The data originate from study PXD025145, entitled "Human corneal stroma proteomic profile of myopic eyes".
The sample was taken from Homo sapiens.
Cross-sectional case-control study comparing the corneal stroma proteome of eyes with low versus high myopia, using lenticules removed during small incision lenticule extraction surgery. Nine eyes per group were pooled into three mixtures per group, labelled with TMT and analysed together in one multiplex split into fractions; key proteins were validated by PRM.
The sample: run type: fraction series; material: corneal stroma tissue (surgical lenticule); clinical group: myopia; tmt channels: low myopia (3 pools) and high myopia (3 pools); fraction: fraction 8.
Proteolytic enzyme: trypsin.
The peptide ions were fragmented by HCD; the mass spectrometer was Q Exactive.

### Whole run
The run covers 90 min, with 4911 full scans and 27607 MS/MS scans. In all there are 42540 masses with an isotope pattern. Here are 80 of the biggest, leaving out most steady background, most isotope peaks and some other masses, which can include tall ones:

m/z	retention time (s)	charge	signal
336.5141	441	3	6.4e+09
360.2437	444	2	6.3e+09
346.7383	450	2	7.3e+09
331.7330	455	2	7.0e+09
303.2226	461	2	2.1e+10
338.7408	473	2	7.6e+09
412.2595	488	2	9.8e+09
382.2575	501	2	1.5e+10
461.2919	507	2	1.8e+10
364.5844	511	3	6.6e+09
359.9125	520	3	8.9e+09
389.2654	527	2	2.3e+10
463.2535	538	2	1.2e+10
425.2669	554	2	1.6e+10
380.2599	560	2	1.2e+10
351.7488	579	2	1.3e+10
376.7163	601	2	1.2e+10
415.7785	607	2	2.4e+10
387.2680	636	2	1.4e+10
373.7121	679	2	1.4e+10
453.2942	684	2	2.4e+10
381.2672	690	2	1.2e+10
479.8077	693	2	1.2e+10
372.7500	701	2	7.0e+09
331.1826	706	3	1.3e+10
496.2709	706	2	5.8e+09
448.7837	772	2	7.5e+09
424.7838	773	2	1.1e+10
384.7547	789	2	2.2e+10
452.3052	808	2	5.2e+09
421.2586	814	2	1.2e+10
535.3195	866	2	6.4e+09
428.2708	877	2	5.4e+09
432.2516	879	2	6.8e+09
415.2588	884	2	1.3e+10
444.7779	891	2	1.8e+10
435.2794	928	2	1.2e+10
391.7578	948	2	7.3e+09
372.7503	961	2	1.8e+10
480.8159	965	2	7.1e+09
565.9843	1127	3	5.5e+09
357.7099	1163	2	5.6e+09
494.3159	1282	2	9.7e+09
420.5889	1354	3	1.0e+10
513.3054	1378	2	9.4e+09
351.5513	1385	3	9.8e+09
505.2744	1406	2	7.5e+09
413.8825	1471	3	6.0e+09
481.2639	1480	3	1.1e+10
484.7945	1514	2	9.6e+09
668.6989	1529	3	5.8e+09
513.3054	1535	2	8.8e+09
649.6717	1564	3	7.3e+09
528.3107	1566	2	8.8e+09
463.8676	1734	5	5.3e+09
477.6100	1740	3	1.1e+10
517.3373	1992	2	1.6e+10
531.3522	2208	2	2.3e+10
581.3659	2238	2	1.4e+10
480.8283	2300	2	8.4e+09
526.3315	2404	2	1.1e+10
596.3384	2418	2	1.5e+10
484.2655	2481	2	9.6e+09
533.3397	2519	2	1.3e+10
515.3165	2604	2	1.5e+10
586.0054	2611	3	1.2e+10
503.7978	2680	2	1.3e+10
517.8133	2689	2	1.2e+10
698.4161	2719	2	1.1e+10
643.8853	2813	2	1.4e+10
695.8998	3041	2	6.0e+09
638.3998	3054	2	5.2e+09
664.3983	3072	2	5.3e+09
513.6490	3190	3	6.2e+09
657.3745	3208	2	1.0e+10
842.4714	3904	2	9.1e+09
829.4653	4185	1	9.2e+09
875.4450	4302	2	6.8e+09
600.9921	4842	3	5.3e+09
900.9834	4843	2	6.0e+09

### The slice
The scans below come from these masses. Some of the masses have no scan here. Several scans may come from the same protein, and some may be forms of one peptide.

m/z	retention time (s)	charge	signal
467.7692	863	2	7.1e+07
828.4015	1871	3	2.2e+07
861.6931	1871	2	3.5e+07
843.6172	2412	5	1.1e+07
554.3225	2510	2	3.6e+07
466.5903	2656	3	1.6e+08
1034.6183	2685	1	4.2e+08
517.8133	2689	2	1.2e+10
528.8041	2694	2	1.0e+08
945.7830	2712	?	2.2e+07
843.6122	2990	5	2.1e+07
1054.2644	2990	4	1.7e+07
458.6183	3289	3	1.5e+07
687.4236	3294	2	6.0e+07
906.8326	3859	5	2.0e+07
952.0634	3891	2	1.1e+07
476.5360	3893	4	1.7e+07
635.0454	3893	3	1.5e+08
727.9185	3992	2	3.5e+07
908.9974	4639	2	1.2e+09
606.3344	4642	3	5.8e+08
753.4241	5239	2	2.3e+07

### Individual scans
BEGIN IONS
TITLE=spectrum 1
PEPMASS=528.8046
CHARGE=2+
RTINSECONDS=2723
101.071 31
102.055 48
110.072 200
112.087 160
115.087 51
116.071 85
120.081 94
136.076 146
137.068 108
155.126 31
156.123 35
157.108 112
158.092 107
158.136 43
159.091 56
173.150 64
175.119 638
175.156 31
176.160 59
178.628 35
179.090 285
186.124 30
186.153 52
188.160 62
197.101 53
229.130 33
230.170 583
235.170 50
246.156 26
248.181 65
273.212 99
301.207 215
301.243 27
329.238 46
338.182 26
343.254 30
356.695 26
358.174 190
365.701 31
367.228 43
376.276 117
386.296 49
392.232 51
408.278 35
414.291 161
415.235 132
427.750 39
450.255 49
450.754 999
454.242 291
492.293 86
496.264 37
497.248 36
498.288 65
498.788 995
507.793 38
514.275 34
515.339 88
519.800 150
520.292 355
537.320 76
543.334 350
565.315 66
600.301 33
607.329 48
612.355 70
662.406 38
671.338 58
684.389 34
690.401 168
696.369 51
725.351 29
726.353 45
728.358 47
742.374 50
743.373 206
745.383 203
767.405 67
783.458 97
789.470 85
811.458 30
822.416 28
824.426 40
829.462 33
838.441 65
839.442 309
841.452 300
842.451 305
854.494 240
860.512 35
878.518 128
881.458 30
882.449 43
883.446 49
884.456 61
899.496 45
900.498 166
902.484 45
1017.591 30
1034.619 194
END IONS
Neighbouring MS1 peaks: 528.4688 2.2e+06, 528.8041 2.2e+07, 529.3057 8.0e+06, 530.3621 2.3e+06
Ions assigned:
175.119,y1
246.156,y2
492.293,y4
301.207,b1
414.291,b2
565.315,b3
811.458,b5
157.108,y1-H2O
158.092,y1-NH3
229.130,y2-NH3
273.212,a1
386.296,a2
537.320,a3
783.458,a5
519.800,precursor-H2O^2
520.292,precursor-NH3^2
112.087,imm(R-NH3)
120.081,imm(F)
230.170,whole tag
Best match: (+229.16)-ALEFVAR with a sodium ion in place of a proton (+21.982 Da) (unlocalised)
Probability correct: 0.50

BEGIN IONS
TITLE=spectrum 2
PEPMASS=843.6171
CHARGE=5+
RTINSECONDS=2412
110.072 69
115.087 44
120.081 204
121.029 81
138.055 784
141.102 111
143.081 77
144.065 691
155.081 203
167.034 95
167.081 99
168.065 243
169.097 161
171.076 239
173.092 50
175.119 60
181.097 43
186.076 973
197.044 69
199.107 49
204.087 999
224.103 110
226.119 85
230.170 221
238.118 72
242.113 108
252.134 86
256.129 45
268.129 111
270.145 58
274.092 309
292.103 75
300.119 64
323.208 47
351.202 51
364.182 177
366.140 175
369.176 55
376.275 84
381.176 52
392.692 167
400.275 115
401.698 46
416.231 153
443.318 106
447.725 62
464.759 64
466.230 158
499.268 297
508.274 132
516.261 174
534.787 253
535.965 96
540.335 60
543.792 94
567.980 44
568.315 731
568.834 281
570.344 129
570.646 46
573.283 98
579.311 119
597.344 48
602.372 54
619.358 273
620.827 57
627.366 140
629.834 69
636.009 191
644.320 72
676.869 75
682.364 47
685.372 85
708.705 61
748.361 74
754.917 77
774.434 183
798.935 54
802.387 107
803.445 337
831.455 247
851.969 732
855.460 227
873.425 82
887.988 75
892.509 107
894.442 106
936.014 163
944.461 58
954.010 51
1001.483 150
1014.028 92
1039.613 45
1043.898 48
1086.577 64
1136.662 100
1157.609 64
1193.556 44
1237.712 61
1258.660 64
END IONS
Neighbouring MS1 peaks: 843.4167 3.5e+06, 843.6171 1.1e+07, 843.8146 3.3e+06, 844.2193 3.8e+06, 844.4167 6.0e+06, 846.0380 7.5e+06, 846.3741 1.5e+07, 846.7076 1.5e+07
Ions assigned: nothing assigned
Best match: unknown

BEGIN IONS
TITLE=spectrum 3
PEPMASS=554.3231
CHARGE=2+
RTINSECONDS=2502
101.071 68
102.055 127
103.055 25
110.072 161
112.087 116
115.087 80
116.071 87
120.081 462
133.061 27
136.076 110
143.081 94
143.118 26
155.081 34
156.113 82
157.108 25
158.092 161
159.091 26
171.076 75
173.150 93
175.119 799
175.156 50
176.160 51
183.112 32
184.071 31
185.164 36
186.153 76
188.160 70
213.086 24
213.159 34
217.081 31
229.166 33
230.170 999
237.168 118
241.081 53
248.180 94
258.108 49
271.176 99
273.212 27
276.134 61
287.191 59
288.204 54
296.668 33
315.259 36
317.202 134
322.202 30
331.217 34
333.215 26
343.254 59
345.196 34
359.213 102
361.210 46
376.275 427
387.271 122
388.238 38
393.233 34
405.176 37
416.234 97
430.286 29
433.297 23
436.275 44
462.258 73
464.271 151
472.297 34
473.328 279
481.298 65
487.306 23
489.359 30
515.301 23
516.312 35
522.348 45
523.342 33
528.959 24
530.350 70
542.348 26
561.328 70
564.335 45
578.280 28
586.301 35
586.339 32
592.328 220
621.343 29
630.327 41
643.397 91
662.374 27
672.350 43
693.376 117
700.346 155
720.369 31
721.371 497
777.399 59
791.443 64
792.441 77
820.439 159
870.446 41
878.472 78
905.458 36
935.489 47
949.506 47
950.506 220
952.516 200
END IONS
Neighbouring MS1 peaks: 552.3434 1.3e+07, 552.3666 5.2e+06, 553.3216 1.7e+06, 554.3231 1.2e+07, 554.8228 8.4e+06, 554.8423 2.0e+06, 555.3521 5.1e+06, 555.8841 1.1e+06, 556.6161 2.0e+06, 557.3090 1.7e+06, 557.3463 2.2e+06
Ions assigned:
175.119,y1
288.204,y2
387.271,y3
516.312,y4
791.443,y6
317.202,b1
464.271,b2
592.328,b3
721.371,b4
820.439,b5
157.108,y1-H2O
158.092,y1-NH3
271.176,y2-NH3
436.275,a2
564.335,a3
693.376,a4
792.441,a5
405.176,internal FQE
101.071,imm(Q)
102.055,imm(E)
112.087,imm(R-NH3)
120.081,imm(F)
230.170,whole tag
Best match: (+229.16)-SFQEVLR
Probability correct: 0.99

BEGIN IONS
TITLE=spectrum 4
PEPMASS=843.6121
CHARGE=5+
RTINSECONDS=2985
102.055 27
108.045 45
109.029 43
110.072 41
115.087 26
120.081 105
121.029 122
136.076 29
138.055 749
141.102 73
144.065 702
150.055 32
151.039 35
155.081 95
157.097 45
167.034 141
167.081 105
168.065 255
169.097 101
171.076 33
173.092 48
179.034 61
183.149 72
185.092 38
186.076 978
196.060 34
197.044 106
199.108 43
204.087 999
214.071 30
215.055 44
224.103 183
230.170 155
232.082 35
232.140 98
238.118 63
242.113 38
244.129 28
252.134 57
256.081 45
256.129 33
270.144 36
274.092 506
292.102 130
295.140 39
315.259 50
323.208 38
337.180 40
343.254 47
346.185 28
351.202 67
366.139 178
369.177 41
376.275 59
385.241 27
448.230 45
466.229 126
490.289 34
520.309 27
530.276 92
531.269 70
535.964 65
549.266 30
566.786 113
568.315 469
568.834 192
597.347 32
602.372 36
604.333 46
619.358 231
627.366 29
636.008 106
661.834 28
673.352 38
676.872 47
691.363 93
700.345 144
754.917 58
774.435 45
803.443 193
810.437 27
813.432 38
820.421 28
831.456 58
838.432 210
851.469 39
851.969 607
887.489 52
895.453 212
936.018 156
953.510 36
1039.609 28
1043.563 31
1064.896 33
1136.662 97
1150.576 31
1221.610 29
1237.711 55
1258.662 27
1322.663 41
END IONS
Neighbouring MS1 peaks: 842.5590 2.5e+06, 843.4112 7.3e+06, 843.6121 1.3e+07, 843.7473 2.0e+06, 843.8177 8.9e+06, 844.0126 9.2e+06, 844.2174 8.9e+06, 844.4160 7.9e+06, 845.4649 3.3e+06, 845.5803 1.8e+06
Ions assigned:
376.275,y1
602.372,y3
1039.609,y7
520.309,y7^2
1136.662,y8
568.834,y8^2
1237.711,y9
619.358,y9^2
676.872,y10^2
754.917,y12^2
803.443,y13^2
535.964,y13^3
851.969,y14^2
568.315,y14^3
887.489,y15^2
936.018,y16^2
343.254,b1
490.289,b2
604.333,b3
691.363,b4
838.432,b5
895.453,b6
1150.576,b9
1221.610,b10
1322.663,b11
627.366,b4-CH4SO
673.352,b4-H2O
774.435,b5-CH4SO
820.421,b5-H2O
831.456,b6-CH4SO
1258.662,b11-CH4SO
315.259,a1
810.437,a5
138.055,HexNAc fragment oxonium
144.065,HexNAc fragment oxonium
168.065,HexNAc-2H2O oxonium
186.076,HexNAc-H2O oxonium
204.087,HexNAc oxonium
274.092,NeuAc-H2O oxonium
292.102,NeuAc oxonium
366.139,HexHexNAc oxonium
1064.896,Y0^3
141.102,internal PA-CO
155.081,internal GP
157.097,internal GV
167.081,internal PS-H2O
169.097,internal PA
173.092,internal AT
185.092,internal PS
199.108,internal TP
224.103,internal GPS-H2O
238.118,internal PSA-H2O
242.113,internal GPS
244.129,internal AAT
252.134,internal PPG
256.129,internal PSA
270.144,internal ATP
351.202,internal PPGV
369.177,internal PGVD
466.229,internal PPGVD
102.055,imm(E)
120.081,imm(F)
230.170,whole tag
Best match: (+229.16)-IM(+15.99)NSFGPSAATPAPPGVDTPPPSRPEK(+229.16) and O-linked sugar of composition HexNAc2Hex2NeuAc1 (+1021.360 Da), position not fixed by the fragments
Probability correct: 0.90

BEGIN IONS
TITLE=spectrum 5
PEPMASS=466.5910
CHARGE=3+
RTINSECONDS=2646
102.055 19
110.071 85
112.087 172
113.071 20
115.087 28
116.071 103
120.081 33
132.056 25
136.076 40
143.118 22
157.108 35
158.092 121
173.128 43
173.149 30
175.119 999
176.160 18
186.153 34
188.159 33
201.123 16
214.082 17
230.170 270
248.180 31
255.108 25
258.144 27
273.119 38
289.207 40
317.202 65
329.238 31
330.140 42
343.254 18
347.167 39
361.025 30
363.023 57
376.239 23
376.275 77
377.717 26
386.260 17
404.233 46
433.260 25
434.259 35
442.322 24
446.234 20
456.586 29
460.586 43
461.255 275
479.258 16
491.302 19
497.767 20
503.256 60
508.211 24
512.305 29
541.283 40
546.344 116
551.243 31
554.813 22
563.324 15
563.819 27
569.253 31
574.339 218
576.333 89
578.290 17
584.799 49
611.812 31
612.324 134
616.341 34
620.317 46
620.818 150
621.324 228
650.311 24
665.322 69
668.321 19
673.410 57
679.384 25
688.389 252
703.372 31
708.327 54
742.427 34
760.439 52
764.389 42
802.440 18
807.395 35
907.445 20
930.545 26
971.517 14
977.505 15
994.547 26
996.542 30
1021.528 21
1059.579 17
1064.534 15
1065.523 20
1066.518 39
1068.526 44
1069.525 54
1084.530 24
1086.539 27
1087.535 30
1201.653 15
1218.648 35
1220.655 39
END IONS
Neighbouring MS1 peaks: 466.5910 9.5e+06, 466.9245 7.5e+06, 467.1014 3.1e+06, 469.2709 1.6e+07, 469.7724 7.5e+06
Ions assigned: nothing assigned
Best match: unidentified

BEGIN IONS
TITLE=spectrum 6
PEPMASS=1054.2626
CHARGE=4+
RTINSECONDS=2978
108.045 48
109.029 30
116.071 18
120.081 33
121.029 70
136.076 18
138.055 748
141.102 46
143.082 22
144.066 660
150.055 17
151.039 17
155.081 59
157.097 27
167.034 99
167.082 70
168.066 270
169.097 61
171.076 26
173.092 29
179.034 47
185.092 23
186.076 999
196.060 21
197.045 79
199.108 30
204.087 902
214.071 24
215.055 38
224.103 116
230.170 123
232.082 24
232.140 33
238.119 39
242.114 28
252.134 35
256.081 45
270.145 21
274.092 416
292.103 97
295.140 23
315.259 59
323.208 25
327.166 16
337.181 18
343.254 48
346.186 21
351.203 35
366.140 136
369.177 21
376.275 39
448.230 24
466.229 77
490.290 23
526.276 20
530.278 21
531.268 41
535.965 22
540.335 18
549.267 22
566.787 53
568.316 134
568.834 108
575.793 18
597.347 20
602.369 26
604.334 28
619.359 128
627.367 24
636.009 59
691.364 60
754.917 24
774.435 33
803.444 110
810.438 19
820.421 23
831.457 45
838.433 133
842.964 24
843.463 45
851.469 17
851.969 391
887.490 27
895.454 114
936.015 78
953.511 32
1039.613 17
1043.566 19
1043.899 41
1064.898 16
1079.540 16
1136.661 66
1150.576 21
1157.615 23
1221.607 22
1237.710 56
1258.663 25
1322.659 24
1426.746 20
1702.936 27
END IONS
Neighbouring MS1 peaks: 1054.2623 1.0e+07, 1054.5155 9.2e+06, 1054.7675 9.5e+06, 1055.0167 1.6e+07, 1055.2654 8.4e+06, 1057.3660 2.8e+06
Ions assigned:
376.275,y1
602.369,y3
1039.613,y7
1136.661,y8
568.834,y8^2
1237.710,y9
619.359,y9^2
754.917,y12^2
803.444,y13^2
535.965,y13^3
1702.936,y14
851.969,y14^2
568.316,y14^3
887.490,y15^2
936.015,y16^2
343.254,b1
490.290,b2
604.334,b3
691.364,b4
838.433,b5
895.454,b6
1079.540,b8
1150.576,b9
1221.607,b10
1322.659,b11
842.964,y14-H2O^2
843.463,y14-NH3^2
540.335,b3-CH4SO
627.367,b4-CH4SO
774.435,b5-CH4SO
820.421,b5-H2O
831.457,b6-CH4SO
1157.615,b10-CH4SO
1258.663,b11-CH4SO
1426.746,b13-CH4SO
315.259,a1
810.438,a5
138.055,HexNAc fragment oxonium
144.066,HexNAc fragment oxonium
168.066,HexNAc-2H2O oxonium
186.076,HexNAc-H2O oxonium
204.087,HexNAc oxonium
274.092,NeuAc-H2O oxonium
292.103,NeuAc oxonium
366.140,HexHexNAc oxonium
1064.898,Y0^3
141.102,internal PA-CO
143.082,internal AA
155.081,internal GP
157.097,internal GV
167.082,internal PS-H2O
169.097,internal PA
173.092,internal AT
185.092,internal PS
199.108,internal TP
224.103,internal GPS-H2O
242.114,internal GPS
252.134,internal PPG
270.145,internal ATP
327.166,internal PSAA
351.203,internal PPGV
369.177,internal PGVD
466.229,internal PPGVD
120.081,imm(F)
230.170,whole tag
Best match: (+229.16)-IM(+15.99)NSFGPSAATPAPPGVDTPPPSRPEK(+229.16) and O-linked sugar of composition HexNAc2Hex2NeuAc1 (+1021.360 Da), position not fixed by the fragments
Probability correct: 0.90

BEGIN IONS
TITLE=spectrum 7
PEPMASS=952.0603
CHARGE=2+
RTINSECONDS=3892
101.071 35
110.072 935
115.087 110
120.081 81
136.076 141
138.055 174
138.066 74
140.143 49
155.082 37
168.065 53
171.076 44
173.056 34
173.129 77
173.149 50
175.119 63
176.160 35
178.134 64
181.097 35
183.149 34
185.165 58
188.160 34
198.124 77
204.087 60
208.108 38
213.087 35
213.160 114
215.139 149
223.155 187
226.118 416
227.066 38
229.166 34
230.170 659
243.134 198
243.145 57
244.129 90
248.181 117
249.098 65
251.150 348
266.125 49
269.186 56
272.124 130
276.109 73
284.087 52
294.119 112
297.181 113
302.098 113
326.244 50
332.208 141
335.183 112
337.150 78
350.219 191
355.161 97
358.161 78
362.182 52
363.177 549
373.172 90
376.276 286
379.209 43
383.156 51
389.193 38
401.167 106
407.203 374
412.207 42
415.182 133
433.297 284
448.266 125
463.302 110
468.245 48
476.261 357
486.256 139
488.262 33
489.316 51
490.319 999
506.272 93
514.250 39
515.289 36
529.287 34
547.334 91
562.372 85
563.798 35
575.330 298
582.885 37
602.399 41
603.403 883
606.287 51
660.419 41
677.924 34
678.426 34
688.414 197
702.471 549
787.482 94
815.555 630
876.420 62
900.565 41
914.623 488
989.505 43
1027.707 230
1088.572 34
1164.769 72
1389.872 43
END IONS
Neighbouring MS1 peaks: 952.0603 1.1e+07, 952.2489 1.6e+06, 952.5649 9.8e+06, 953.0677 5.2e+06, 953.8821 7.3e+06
Ions assigned:
376.276,y1
433.297,y2
490.319,y3
603.403,y4
702.471,y5
815.555,y6
914.623,y7
1027.707,y8
1164.769,y9
582.885,y9^2
1389.872,y11
243.134,b2
358.161,b3
415.182,b4
514.250,b5
876.420,b8
989.505,b9
1088.572,b10
486.256,b9-H2O^2
215.139,a2
173.056,internal DG
185.165,internal LV-CO
198.124,internal PQ-CO
213.160,internal LV
223.155,internal HL-CO
226.118,internal PQ
251.150,internal HL
266.125,internal QH
272.124,internal DGV
284.087,internal EDG-H2O
302.098,internal EDG
326.244,internal LVL
350.219,internal HLV
363.177,internal PQH
379.209,internal QHL
401.167,internal EDGV
463.302,internal HLVL
476.261,internal PQHL
575.330,internal PQHLV
688.414,internal PQHLVL
101.071,imm(Q)
110.072,imm(H)
230.170,whole tag
Best match: IEDGVPQHLVLVLGGK(+229.16)
Probability correct: 0.99

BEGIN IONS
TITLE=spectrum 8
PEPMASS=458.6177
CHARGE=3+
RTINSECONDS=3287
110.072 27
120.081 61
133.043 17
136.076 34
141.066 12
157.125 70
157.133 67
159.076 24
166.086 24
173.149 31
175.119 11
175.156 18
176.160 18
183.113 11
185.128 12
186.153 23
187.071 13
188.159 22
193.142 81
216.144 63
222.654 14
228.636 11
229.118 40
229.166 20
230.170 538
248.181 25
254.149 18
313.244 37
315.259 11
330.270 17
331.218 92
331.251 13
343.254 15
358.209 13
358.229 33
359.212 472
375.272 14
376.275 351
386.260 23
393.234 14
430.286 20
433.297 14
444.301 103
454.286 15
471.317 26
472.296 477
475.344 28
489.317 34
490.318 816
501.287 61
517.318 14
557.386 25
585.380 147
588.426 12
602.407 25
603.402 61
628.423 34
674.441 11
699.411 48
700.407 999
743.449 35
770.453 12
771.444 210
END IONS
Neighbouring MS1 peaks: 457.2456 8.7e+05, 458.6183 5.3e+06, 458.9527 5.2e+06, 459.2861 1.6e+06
Ions assigned:
376.275,y1
490.318,y2
603.402,y3
674.441,y4
359.212,b1
472.296,b2
585.380,b3
700.407,b4
771.444,b5
454.286,b2-H2O
331.218,a1
444.301,a2
557.386,a3
743.449,a5
157.133,internal AI-CO
159.076,internal DA-CO
185.128,internal AI
187.071,internal DA
229.118,internal ID
230.170,whole tag
Best match: (+229.16)-Q(+0.98)IIDAINK(+229.16)
Probability correct: 0.99

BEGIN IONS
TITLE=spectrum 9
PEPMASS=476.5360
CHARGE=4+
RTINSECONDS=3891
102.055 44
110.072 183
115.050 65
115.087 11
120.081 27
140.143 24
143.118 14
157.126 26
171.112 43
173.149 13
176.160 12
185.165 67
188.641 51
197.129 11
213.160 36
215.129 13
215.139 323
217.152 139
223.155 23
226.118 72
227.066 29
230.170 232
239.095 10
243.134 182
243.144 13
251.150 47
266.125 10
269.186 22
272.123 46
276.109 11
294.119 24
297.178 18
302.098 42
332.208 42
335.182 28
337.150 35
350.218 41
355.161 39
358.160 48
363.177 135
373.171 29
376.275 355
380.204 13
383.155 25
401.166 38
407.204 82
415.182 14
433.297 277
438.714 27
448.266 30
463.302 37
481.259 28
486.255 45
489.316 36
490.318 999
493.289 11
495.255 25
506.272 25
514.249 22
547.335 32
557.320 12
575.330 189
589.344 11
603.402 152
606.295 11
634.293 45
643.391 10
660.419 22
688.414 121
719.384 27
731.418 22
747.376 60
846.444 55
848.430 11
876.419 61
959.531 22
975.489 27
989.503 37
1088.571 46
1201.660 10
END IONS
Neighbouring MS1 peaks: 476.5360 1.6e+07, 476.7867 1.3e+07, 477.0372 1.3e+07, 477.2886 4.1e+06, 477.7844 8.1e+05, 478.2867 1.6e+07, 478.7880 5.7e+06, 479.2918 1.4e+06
Same neutral mass as scan 7, in a different charge state and at about the same time. Shared peaks include that scan's b5, b8, b9, b10, y1, y2, y3 and y4.
Ions assigned:
376.275,y1
188.641,y1^2
433.297,y2
217.152,y2^2
490.318,y3
603.402,y4
448.266,y15^4
243.134,b2
358.160,b3
415.182,b4
514.249,b5
876.419,b8
438.714,b8^2
989.503,b9
495.255,b9^2
1088.571,b10
1201.660,b11
486.255,b9-H2O^2
215.139,a2
848.430,a8
115.050,internal GG
143.118,internal LG-CO
171.112,internal LG
185.165,internal LV-CO
197.129,internal VP
213.160,internal LV
223.155,internal HL-CO
226.118,internal PQ
251.150,internal HL
266.125,internal QH
272.123,internal DGV
302.098,internal EDG
350.218,internal HLV
363.177,internal PQH
401.166,internal EDGV
463.302,internal HLVL
575.330,internal PQHLV
688.414,internal PQHLVL
102.055,imm(E)
110.072,imm(H)
230.170,whole tag
Best match: IEDGVPQHLVLVLGGK(+229.16)
Probability correct: 0.99

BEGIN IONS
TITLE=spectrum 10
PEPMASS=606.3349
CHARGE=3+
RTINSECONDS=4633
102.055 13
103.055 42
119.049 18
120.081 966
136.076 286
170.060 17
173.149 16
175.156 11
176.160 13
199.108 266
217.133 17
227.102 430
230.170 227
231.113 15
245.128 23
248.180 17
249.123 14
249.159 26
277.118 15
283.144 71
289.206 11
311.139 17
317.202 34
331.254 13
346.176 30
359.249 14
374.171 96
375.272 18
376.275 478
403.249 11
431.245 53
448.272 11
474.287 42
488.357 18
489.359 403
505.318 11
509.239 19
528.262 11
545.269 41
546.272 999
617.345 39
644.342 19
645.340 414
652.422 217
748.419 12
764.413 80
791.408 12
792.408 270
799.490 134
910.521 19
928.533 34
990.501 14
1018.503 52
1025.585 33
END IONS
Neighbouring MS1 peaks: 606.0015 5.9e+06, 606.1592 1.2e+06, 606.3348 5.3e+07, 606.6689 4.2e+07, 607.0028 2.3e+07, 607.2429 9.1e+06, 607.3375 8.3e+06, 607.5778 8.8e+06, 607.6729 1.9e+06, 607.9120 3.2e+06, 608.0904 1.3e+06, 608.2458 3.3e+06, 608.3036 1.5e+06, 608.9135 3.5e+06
Ions assigned:
376.275,y1
489.359,y2
652.422,y3
799.490,y4
928.533,y5
1025.585,y6
317.202,b1
431.245,b2
546.272,b3
645.340,b4
792.408,b5
1018.503,b7
359.249,y1-NH3
910.521,y5-H2O
528.262,b3-H2O
289.206,a1
403.249,a2
617.345,a4
764.413,a5
990.501,a7
199.108,internal PE-CO
217.133,internal FP-CO
227.102,internal PE
245.128,internal FP
249.123,internal EF-CO
277.118,internal EF
283.144,internal FY-CO
311.139,internal FY
374.171,internal FPE
102.055,imm(E)
120.081,imm(F)
136.076,imm(Y)
230.170,whole tag
Best match: (+229.16)-SNDVFPEFYLK(+229.16)
Probability correct: 0.99

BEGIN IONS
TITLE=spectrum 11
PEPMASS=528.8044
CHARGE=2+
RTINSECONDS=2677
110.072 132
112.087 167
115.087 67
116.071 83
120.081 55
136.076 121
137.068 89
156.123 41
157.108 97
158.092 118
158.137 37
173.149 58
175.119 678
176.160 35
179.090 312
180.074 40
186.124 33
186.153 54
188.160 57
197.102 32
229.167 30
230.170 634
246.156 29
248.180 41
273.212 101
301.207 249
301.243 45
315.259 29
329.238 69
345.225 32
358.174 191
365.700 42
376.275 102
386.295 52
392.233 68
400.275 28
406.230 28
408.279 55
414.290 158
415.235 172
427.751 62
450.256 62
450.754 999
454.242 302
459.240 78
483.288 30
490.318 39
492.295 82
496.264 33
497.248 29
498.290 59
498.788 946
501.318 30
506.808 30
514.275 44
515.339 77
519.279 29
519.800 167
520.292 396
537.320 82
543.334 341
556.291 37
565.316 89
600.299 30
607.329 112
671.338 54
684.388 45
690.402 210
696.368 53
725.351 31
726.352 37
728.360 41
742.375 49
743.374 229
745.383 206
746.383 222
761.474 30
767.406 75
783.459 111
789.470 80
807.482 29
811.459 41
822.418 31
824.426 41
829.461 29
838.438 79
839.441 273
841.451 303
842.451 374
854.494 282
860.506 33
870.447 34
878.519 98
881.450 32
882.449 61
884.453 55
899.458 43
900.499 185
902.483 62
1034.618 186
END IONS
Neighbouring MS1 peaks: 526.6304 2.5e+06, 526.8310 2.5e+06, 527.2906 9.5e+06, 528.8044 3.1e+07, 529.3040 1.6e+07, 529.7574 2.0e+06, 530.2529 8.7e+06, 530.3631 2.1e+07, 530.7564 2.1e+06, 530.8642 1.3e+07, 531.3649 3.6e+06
Ions assigned:
175.119,y1
246.156,y2
345.225,y3
492.295,y4
301.207,b1
414.290,b2
565.316,b3
811.459,b5
157.108,y1-H2O
158.092,y1-NH3
273.212,a1
386.295,a2
537.320,a3
783.459,a5
519.800,precursor-H2O^2
520.292,precursor-NH3^2
112.087,imm(R-NH3)
120.081,imm(F)
230.170,whole tag
Best match: (+229.16)-ALEFVAR + a sodium ion in place of a proton (+21.982 Da) (site open)
Probability correct: 0.75

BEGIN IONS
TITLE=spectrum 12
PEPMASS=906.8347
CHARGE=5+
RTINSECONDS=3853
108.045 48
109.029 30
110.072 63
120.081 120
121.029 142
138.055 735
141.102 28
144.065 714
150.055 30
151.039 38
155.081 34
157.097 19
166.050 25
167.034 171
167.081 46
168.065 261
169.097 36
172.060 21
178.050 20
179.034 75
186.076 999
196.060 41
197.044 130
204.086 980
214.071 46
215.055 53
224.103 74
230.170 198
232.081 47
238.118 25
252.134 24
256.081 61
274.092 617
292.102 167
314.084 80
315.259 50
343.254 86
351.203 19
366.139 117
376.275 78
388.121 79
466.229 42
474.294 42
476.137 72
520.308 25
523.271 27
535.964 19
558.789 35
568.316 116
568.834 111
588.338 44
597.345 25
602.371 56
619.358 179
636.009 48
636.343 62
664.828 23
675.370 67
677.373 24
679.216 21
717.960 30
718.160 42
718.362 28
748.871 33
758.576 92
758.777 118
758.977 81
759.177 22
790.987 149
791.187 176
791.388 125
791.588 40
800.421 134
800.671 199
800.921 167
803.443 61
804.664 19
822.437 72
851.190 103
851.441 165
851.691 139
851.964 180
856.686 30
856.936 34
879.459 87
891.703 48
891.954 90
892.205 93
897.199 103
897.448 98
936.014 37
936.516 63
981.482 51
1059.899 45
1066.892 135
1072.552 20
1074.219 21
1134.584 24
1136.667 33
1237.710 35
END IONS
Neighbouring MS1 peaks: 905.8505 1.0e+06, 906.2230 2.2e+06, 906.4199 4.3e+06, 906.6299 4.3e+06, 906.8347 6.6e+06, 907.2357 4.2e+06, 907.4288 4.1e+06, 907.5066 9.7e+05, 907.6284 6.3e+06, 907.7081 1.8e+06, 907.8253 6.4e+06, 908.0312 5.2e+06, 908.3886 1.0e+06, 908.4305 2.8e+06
Ions assigned: nothing assigned
Best match: not identified

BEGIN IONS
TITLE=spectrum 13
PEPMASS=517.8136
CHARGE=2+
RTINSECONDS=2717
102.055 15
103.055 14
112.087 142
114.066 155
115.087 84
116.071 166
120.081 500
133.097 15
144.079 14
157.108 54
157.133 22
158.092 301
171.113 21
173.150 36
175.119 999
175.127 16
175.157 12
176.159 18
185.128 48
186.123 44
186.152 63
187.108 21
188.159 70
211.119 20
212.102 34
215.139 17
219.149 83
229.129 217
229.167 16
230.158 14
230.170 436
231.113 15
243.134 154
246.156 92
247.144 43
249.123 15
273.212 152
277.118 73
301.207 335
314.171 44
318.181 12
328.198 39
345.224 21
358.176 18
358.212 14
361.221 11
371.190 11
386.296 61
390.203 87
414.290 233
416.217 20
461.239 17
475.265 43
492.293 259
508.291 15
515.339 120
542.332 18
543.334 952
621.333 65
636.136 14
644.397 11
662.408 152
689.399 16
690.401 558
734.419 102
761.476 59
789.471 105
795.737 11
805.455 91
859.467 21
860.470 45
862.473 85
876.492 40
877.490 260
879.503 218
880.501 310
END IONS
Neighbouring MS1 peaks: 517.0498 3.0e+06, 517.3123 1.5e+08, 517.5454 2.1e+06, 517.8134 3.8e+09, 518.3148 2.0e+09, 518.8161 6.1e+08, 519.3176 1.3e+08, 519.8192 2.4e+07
Ions assigned:
175.119,y1
246.156,y2
345.224,y3
492.293,y4
621.333,y5
734.419,y6
301.207,b1
414.290,b2
543.334,b3
690.401,b4
789.471,b5
157.108,y1-H2O
158.092,y1-NH3
229.129,y2-NH3
328.198,y3-NH3
475.265,y4-NH3
273.212,a1
386.296,a2
515.339,a3
662.408,a4
761.476,a5
171.113,internal VA
215.139,internal LE-CO
219.149,internal FV-CO
243.134,internal LE
247.144,internal FV
249.123,internal EF-CO
277.118,internal EF
318.181,internal FVA
390.203,internal LEF
102.055,imm(E)
112.087,imm(R-NH3)
120.081,imm(F)
230.170,whole tag
Best match: (+229.16)-ALEFVAR
Probability correct: 0.99

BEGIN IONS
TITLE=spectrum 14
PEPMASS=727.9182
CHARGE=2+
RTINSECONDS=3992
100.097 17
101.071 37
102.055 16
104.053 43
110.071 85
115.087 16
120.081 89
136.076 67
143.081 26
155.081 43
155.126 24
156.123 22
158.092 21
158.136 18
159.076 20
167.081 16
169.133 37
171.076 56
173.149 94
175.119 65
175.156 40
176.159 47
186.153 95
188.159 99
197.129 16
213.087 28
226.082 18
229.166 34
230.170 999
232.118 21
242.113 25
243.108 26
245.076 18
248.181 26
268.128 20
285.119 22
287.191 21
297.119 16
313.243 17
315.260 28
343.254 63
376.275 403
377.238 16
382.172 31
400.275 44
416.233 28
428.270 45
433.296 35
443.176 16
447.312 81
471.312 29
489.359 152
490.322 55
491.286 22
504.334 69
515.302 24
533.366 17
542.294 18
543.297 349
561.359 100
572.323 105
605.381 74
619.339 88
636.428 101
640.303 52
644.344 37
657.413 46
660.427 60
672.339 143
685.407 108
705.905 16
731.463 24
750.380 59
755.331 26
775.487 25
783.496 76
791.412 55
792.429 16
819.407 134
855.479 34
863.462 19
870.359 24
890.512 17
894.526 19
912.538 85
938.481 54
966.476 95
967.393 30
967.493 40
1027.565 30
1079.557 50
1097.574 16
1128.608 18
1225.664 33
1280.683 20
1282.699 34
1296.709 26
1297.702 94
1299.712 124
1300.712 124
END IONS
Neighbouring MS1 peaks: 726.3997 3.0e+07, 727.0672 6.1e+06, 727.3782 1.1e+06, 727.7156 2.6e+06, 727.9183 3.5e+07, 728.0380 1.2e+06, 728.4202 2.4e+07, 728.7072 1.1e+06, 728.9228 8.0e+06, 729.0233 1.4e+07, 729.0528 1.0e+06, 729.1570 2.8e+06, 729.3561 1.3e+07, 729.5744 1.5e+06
Ions assigned:
376.275,y1
489.359,y2
636.428,y3
783.496,y4
912.538,y5
1027.565,y6
1128.608,y7
428.270,b2
543.297,b3
672.339,b4
819.407,b5
966.476,b6
1079.557,b7
894.526,y5-H2O
400.275,a2
515.302,a3
644.344,a4
791.412,a5
938.481,a6
102.055,imm(E)
120.081,imm(F)
230.170,whole tag
Best match: (+229.16)-PTDEFFLK(+229.16)
Probability correct: 0.99

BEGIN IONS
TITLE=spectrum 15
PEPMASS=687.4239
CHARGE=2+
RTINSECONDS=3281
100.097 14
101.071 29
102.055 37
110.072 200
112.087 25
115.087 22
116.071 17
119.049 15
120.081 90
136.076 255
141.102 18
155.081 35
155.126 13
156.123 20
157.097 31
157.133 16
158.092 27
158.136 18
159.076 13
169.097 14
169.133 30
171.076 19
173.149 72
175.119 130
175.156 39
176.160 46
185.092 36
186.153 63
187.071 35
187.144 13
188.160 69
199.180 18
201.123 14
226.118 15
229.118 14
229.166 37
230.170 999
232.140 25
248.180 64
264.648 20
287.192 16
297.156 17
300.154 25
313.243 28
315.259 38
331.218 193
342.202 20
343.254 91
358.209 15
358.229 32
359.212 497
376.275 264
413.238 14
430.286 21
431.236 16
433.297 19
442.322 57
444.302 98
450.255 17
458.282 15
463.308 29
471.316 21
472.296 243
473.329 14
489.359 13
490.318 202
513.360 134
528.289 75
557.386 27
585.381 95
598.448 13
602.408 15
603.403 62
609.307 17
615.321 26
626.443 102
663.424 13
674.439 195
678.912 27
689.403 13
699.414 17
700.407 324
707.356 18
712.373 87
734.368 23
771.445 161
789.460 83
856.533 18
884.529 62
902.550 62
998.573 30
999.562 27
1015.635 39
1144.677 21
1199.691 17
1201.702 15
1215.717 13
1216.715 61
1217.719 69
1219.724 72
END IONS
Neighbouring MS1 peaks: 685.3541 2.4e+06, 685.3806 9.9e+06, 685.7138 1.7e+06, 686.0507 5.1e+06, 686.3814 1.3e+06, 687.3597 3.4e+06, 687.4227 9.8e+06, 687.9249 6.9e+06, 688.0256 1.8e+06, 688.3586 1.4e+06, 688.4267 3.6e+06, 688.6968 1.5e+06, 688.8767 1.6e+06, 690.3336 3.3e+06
The same neutral mass as scan 8, at another charge and at about the same time. Recurring here: that scan's b2, b3, b4, b5, y1, y2, y3 and y4.
Ions assigned:
376.275,y1
490.318,y2
603.403,y3
674.439,y4
789.460,y5
902.550,y6
1015.635,y7
359.212,b1
472.296,b2
585.381,b3
700.407,b4
771.445,b5
884.529,b6
998.573,b7
331.218,a1
444.302,a2
557.386,a3
856.533,a6
678.912,precursor-NH3^2
300.154,internal IDA
342.202,internal IID
413.238,internal IIDA
230.170,whole tag
Best match: (+229.16)-Q(+0.98)IIDAINK(+229.16)
Probability correct: 0.99

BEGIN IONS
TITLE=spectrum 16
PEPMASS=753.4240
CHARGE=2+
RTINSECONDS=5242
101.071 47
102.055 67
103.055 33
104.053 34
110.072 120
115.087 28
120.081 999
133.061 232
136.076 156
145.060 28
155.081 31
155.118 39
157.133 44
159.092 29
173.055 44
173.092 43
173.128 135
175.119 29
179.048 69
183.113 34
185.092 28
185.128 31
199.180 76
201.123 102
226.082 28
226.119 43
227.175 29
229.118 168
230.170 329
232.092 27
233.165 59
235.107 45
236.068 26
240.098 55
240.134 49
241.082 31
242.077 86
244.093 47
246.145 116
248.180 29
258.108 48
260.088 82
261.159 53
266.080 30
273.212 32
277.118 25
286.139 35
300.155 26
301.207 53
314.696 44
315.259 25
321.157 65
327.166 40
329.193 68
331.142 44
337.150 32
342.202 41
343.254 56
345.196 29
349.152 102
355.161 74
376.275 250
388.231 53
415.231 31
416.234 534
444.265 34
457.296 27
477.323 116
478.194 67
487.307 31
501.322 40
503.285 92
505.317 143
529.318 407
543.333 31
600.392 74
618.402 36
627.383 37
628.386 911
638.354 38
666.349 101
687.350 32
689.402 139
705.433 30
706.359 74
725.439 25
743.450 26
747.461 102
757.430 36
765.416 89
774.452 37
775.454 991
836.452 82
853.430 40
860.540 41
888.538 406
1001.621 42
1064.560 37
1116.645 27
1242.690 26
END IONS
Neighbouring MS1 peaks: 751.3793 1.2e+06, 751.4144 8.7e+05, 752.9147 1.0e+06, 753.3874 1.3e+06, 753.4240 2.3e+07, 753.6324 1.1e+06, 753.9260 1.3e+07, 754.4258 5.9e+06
Ions assigned:
133.061,y1
246.145,y2
301.207,b1
416.234,b2
529.318,b3
628.386,b4
775.454,b5
888.538,b6
1001.621,b7
1116.645,b8
229.118,y2-NH3
1242.690,b10-H2O
273.212,a1
501.322,a3
600.392,a4
747.461,a5
860.540,a6
145.060,internal GS
173.055,internal DG
173.128,internal SI-CO
183.113,internal SI-H2O
199.180,internal LL-CO
201.123,internal SI
227.175,internal LL
233.165,internal FL-CO
242.077,internal DGS-H2O
260.088,internal DGS
261.159,internal FL
286.139,internal LDG
342.202,internal LLD
120.081,imm(F)
230.170,whole tag
Best match: (+229.16)-ADIVFLLDGSIN
Probability correct: 0.99

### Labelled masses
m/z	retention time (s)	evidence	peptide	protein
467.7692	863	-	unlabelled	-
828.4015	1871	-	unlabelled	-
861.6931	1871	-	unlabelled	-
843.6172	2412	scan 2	unlabelled	-
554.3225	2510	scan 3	(+229.16)-SFQEVLR	COL6A3
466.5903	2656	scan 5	unlabelled	-
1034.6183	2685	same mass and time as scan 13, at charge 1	(+229.16)-ALEFVAR	COL6A3
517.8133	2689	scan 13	(+229.16)-ALEFVAR	COL6A3
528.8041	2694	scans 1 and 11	(+229.16)-ALEFVAR and a sodium ion in place of a proton (+21.982 Da), position not fixed by the fragments (uncertain)	COL6A3, if the peptide is right
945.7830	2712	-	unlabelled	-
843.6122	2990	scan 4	(+229.16)-IM(+15.99)NSFGPSAATPAPPGVDTPPPSRPEK(+229.16) with O-linked sugar of composition HexNAc2Hex2NeuAc1 (+1021.360 Da) (unlocalised)	COL6A3
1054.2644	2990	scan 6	(+229.16)-IM(+15.99)NSFGPSAATPAPPGVDTPPPSRPEK(+229.16), carrying O-linked sugar of composition HexNAc2Hex2NeuAc1 (+1021.360 Da) at an undetermined site	COL6A3
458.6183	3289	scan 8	(+229.16)-Q(+0.98)IIDAINK(+229.16)	COL6A3
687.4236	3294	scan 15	(+229.16)-Q(+0.98)IIDAINK(+229.16)	COL6A3
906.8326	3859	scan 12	unlabelled	-
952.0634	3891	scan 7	IEDGVPQHLVLVLGGK(+229.16)	COL6A3
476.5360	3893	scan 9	IEDGVPQHLVLVLGGK(+229.16)	COL6A3
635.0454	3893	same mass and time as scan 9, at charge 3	IEDGVPQHLVLVLGGK(+229.16)	COL6A3
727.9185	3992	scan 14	(+229.16)-PTDEFFLK(+229.16)	COL6A3
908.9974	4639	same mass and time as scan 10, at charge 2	(+229.16)-SNDVFPEFYLK(+229.16)	COL6A3
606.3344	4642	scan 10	(+229.16)-SNDVFPEFYLK(+229.16)	COL6A3
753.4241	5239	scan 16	(+229.16)-ADIVFLLDGSIN	COL6A3

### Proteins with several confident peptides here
- Scans 3, 4, 6, 7, 8, 9, 10, 13, 14, 15 and 16: 8 peptides of Collagen alpha-3(VI) chain (COL6A3, P12111). These scans cover residues 1481-1491, 1519-1525, 1536-1551, 1609-1635, 1638-1649, 1654-1660, 1687-1694 and 1701-1708 of its 3177 residues. Scans 1 and 11 may belong here too.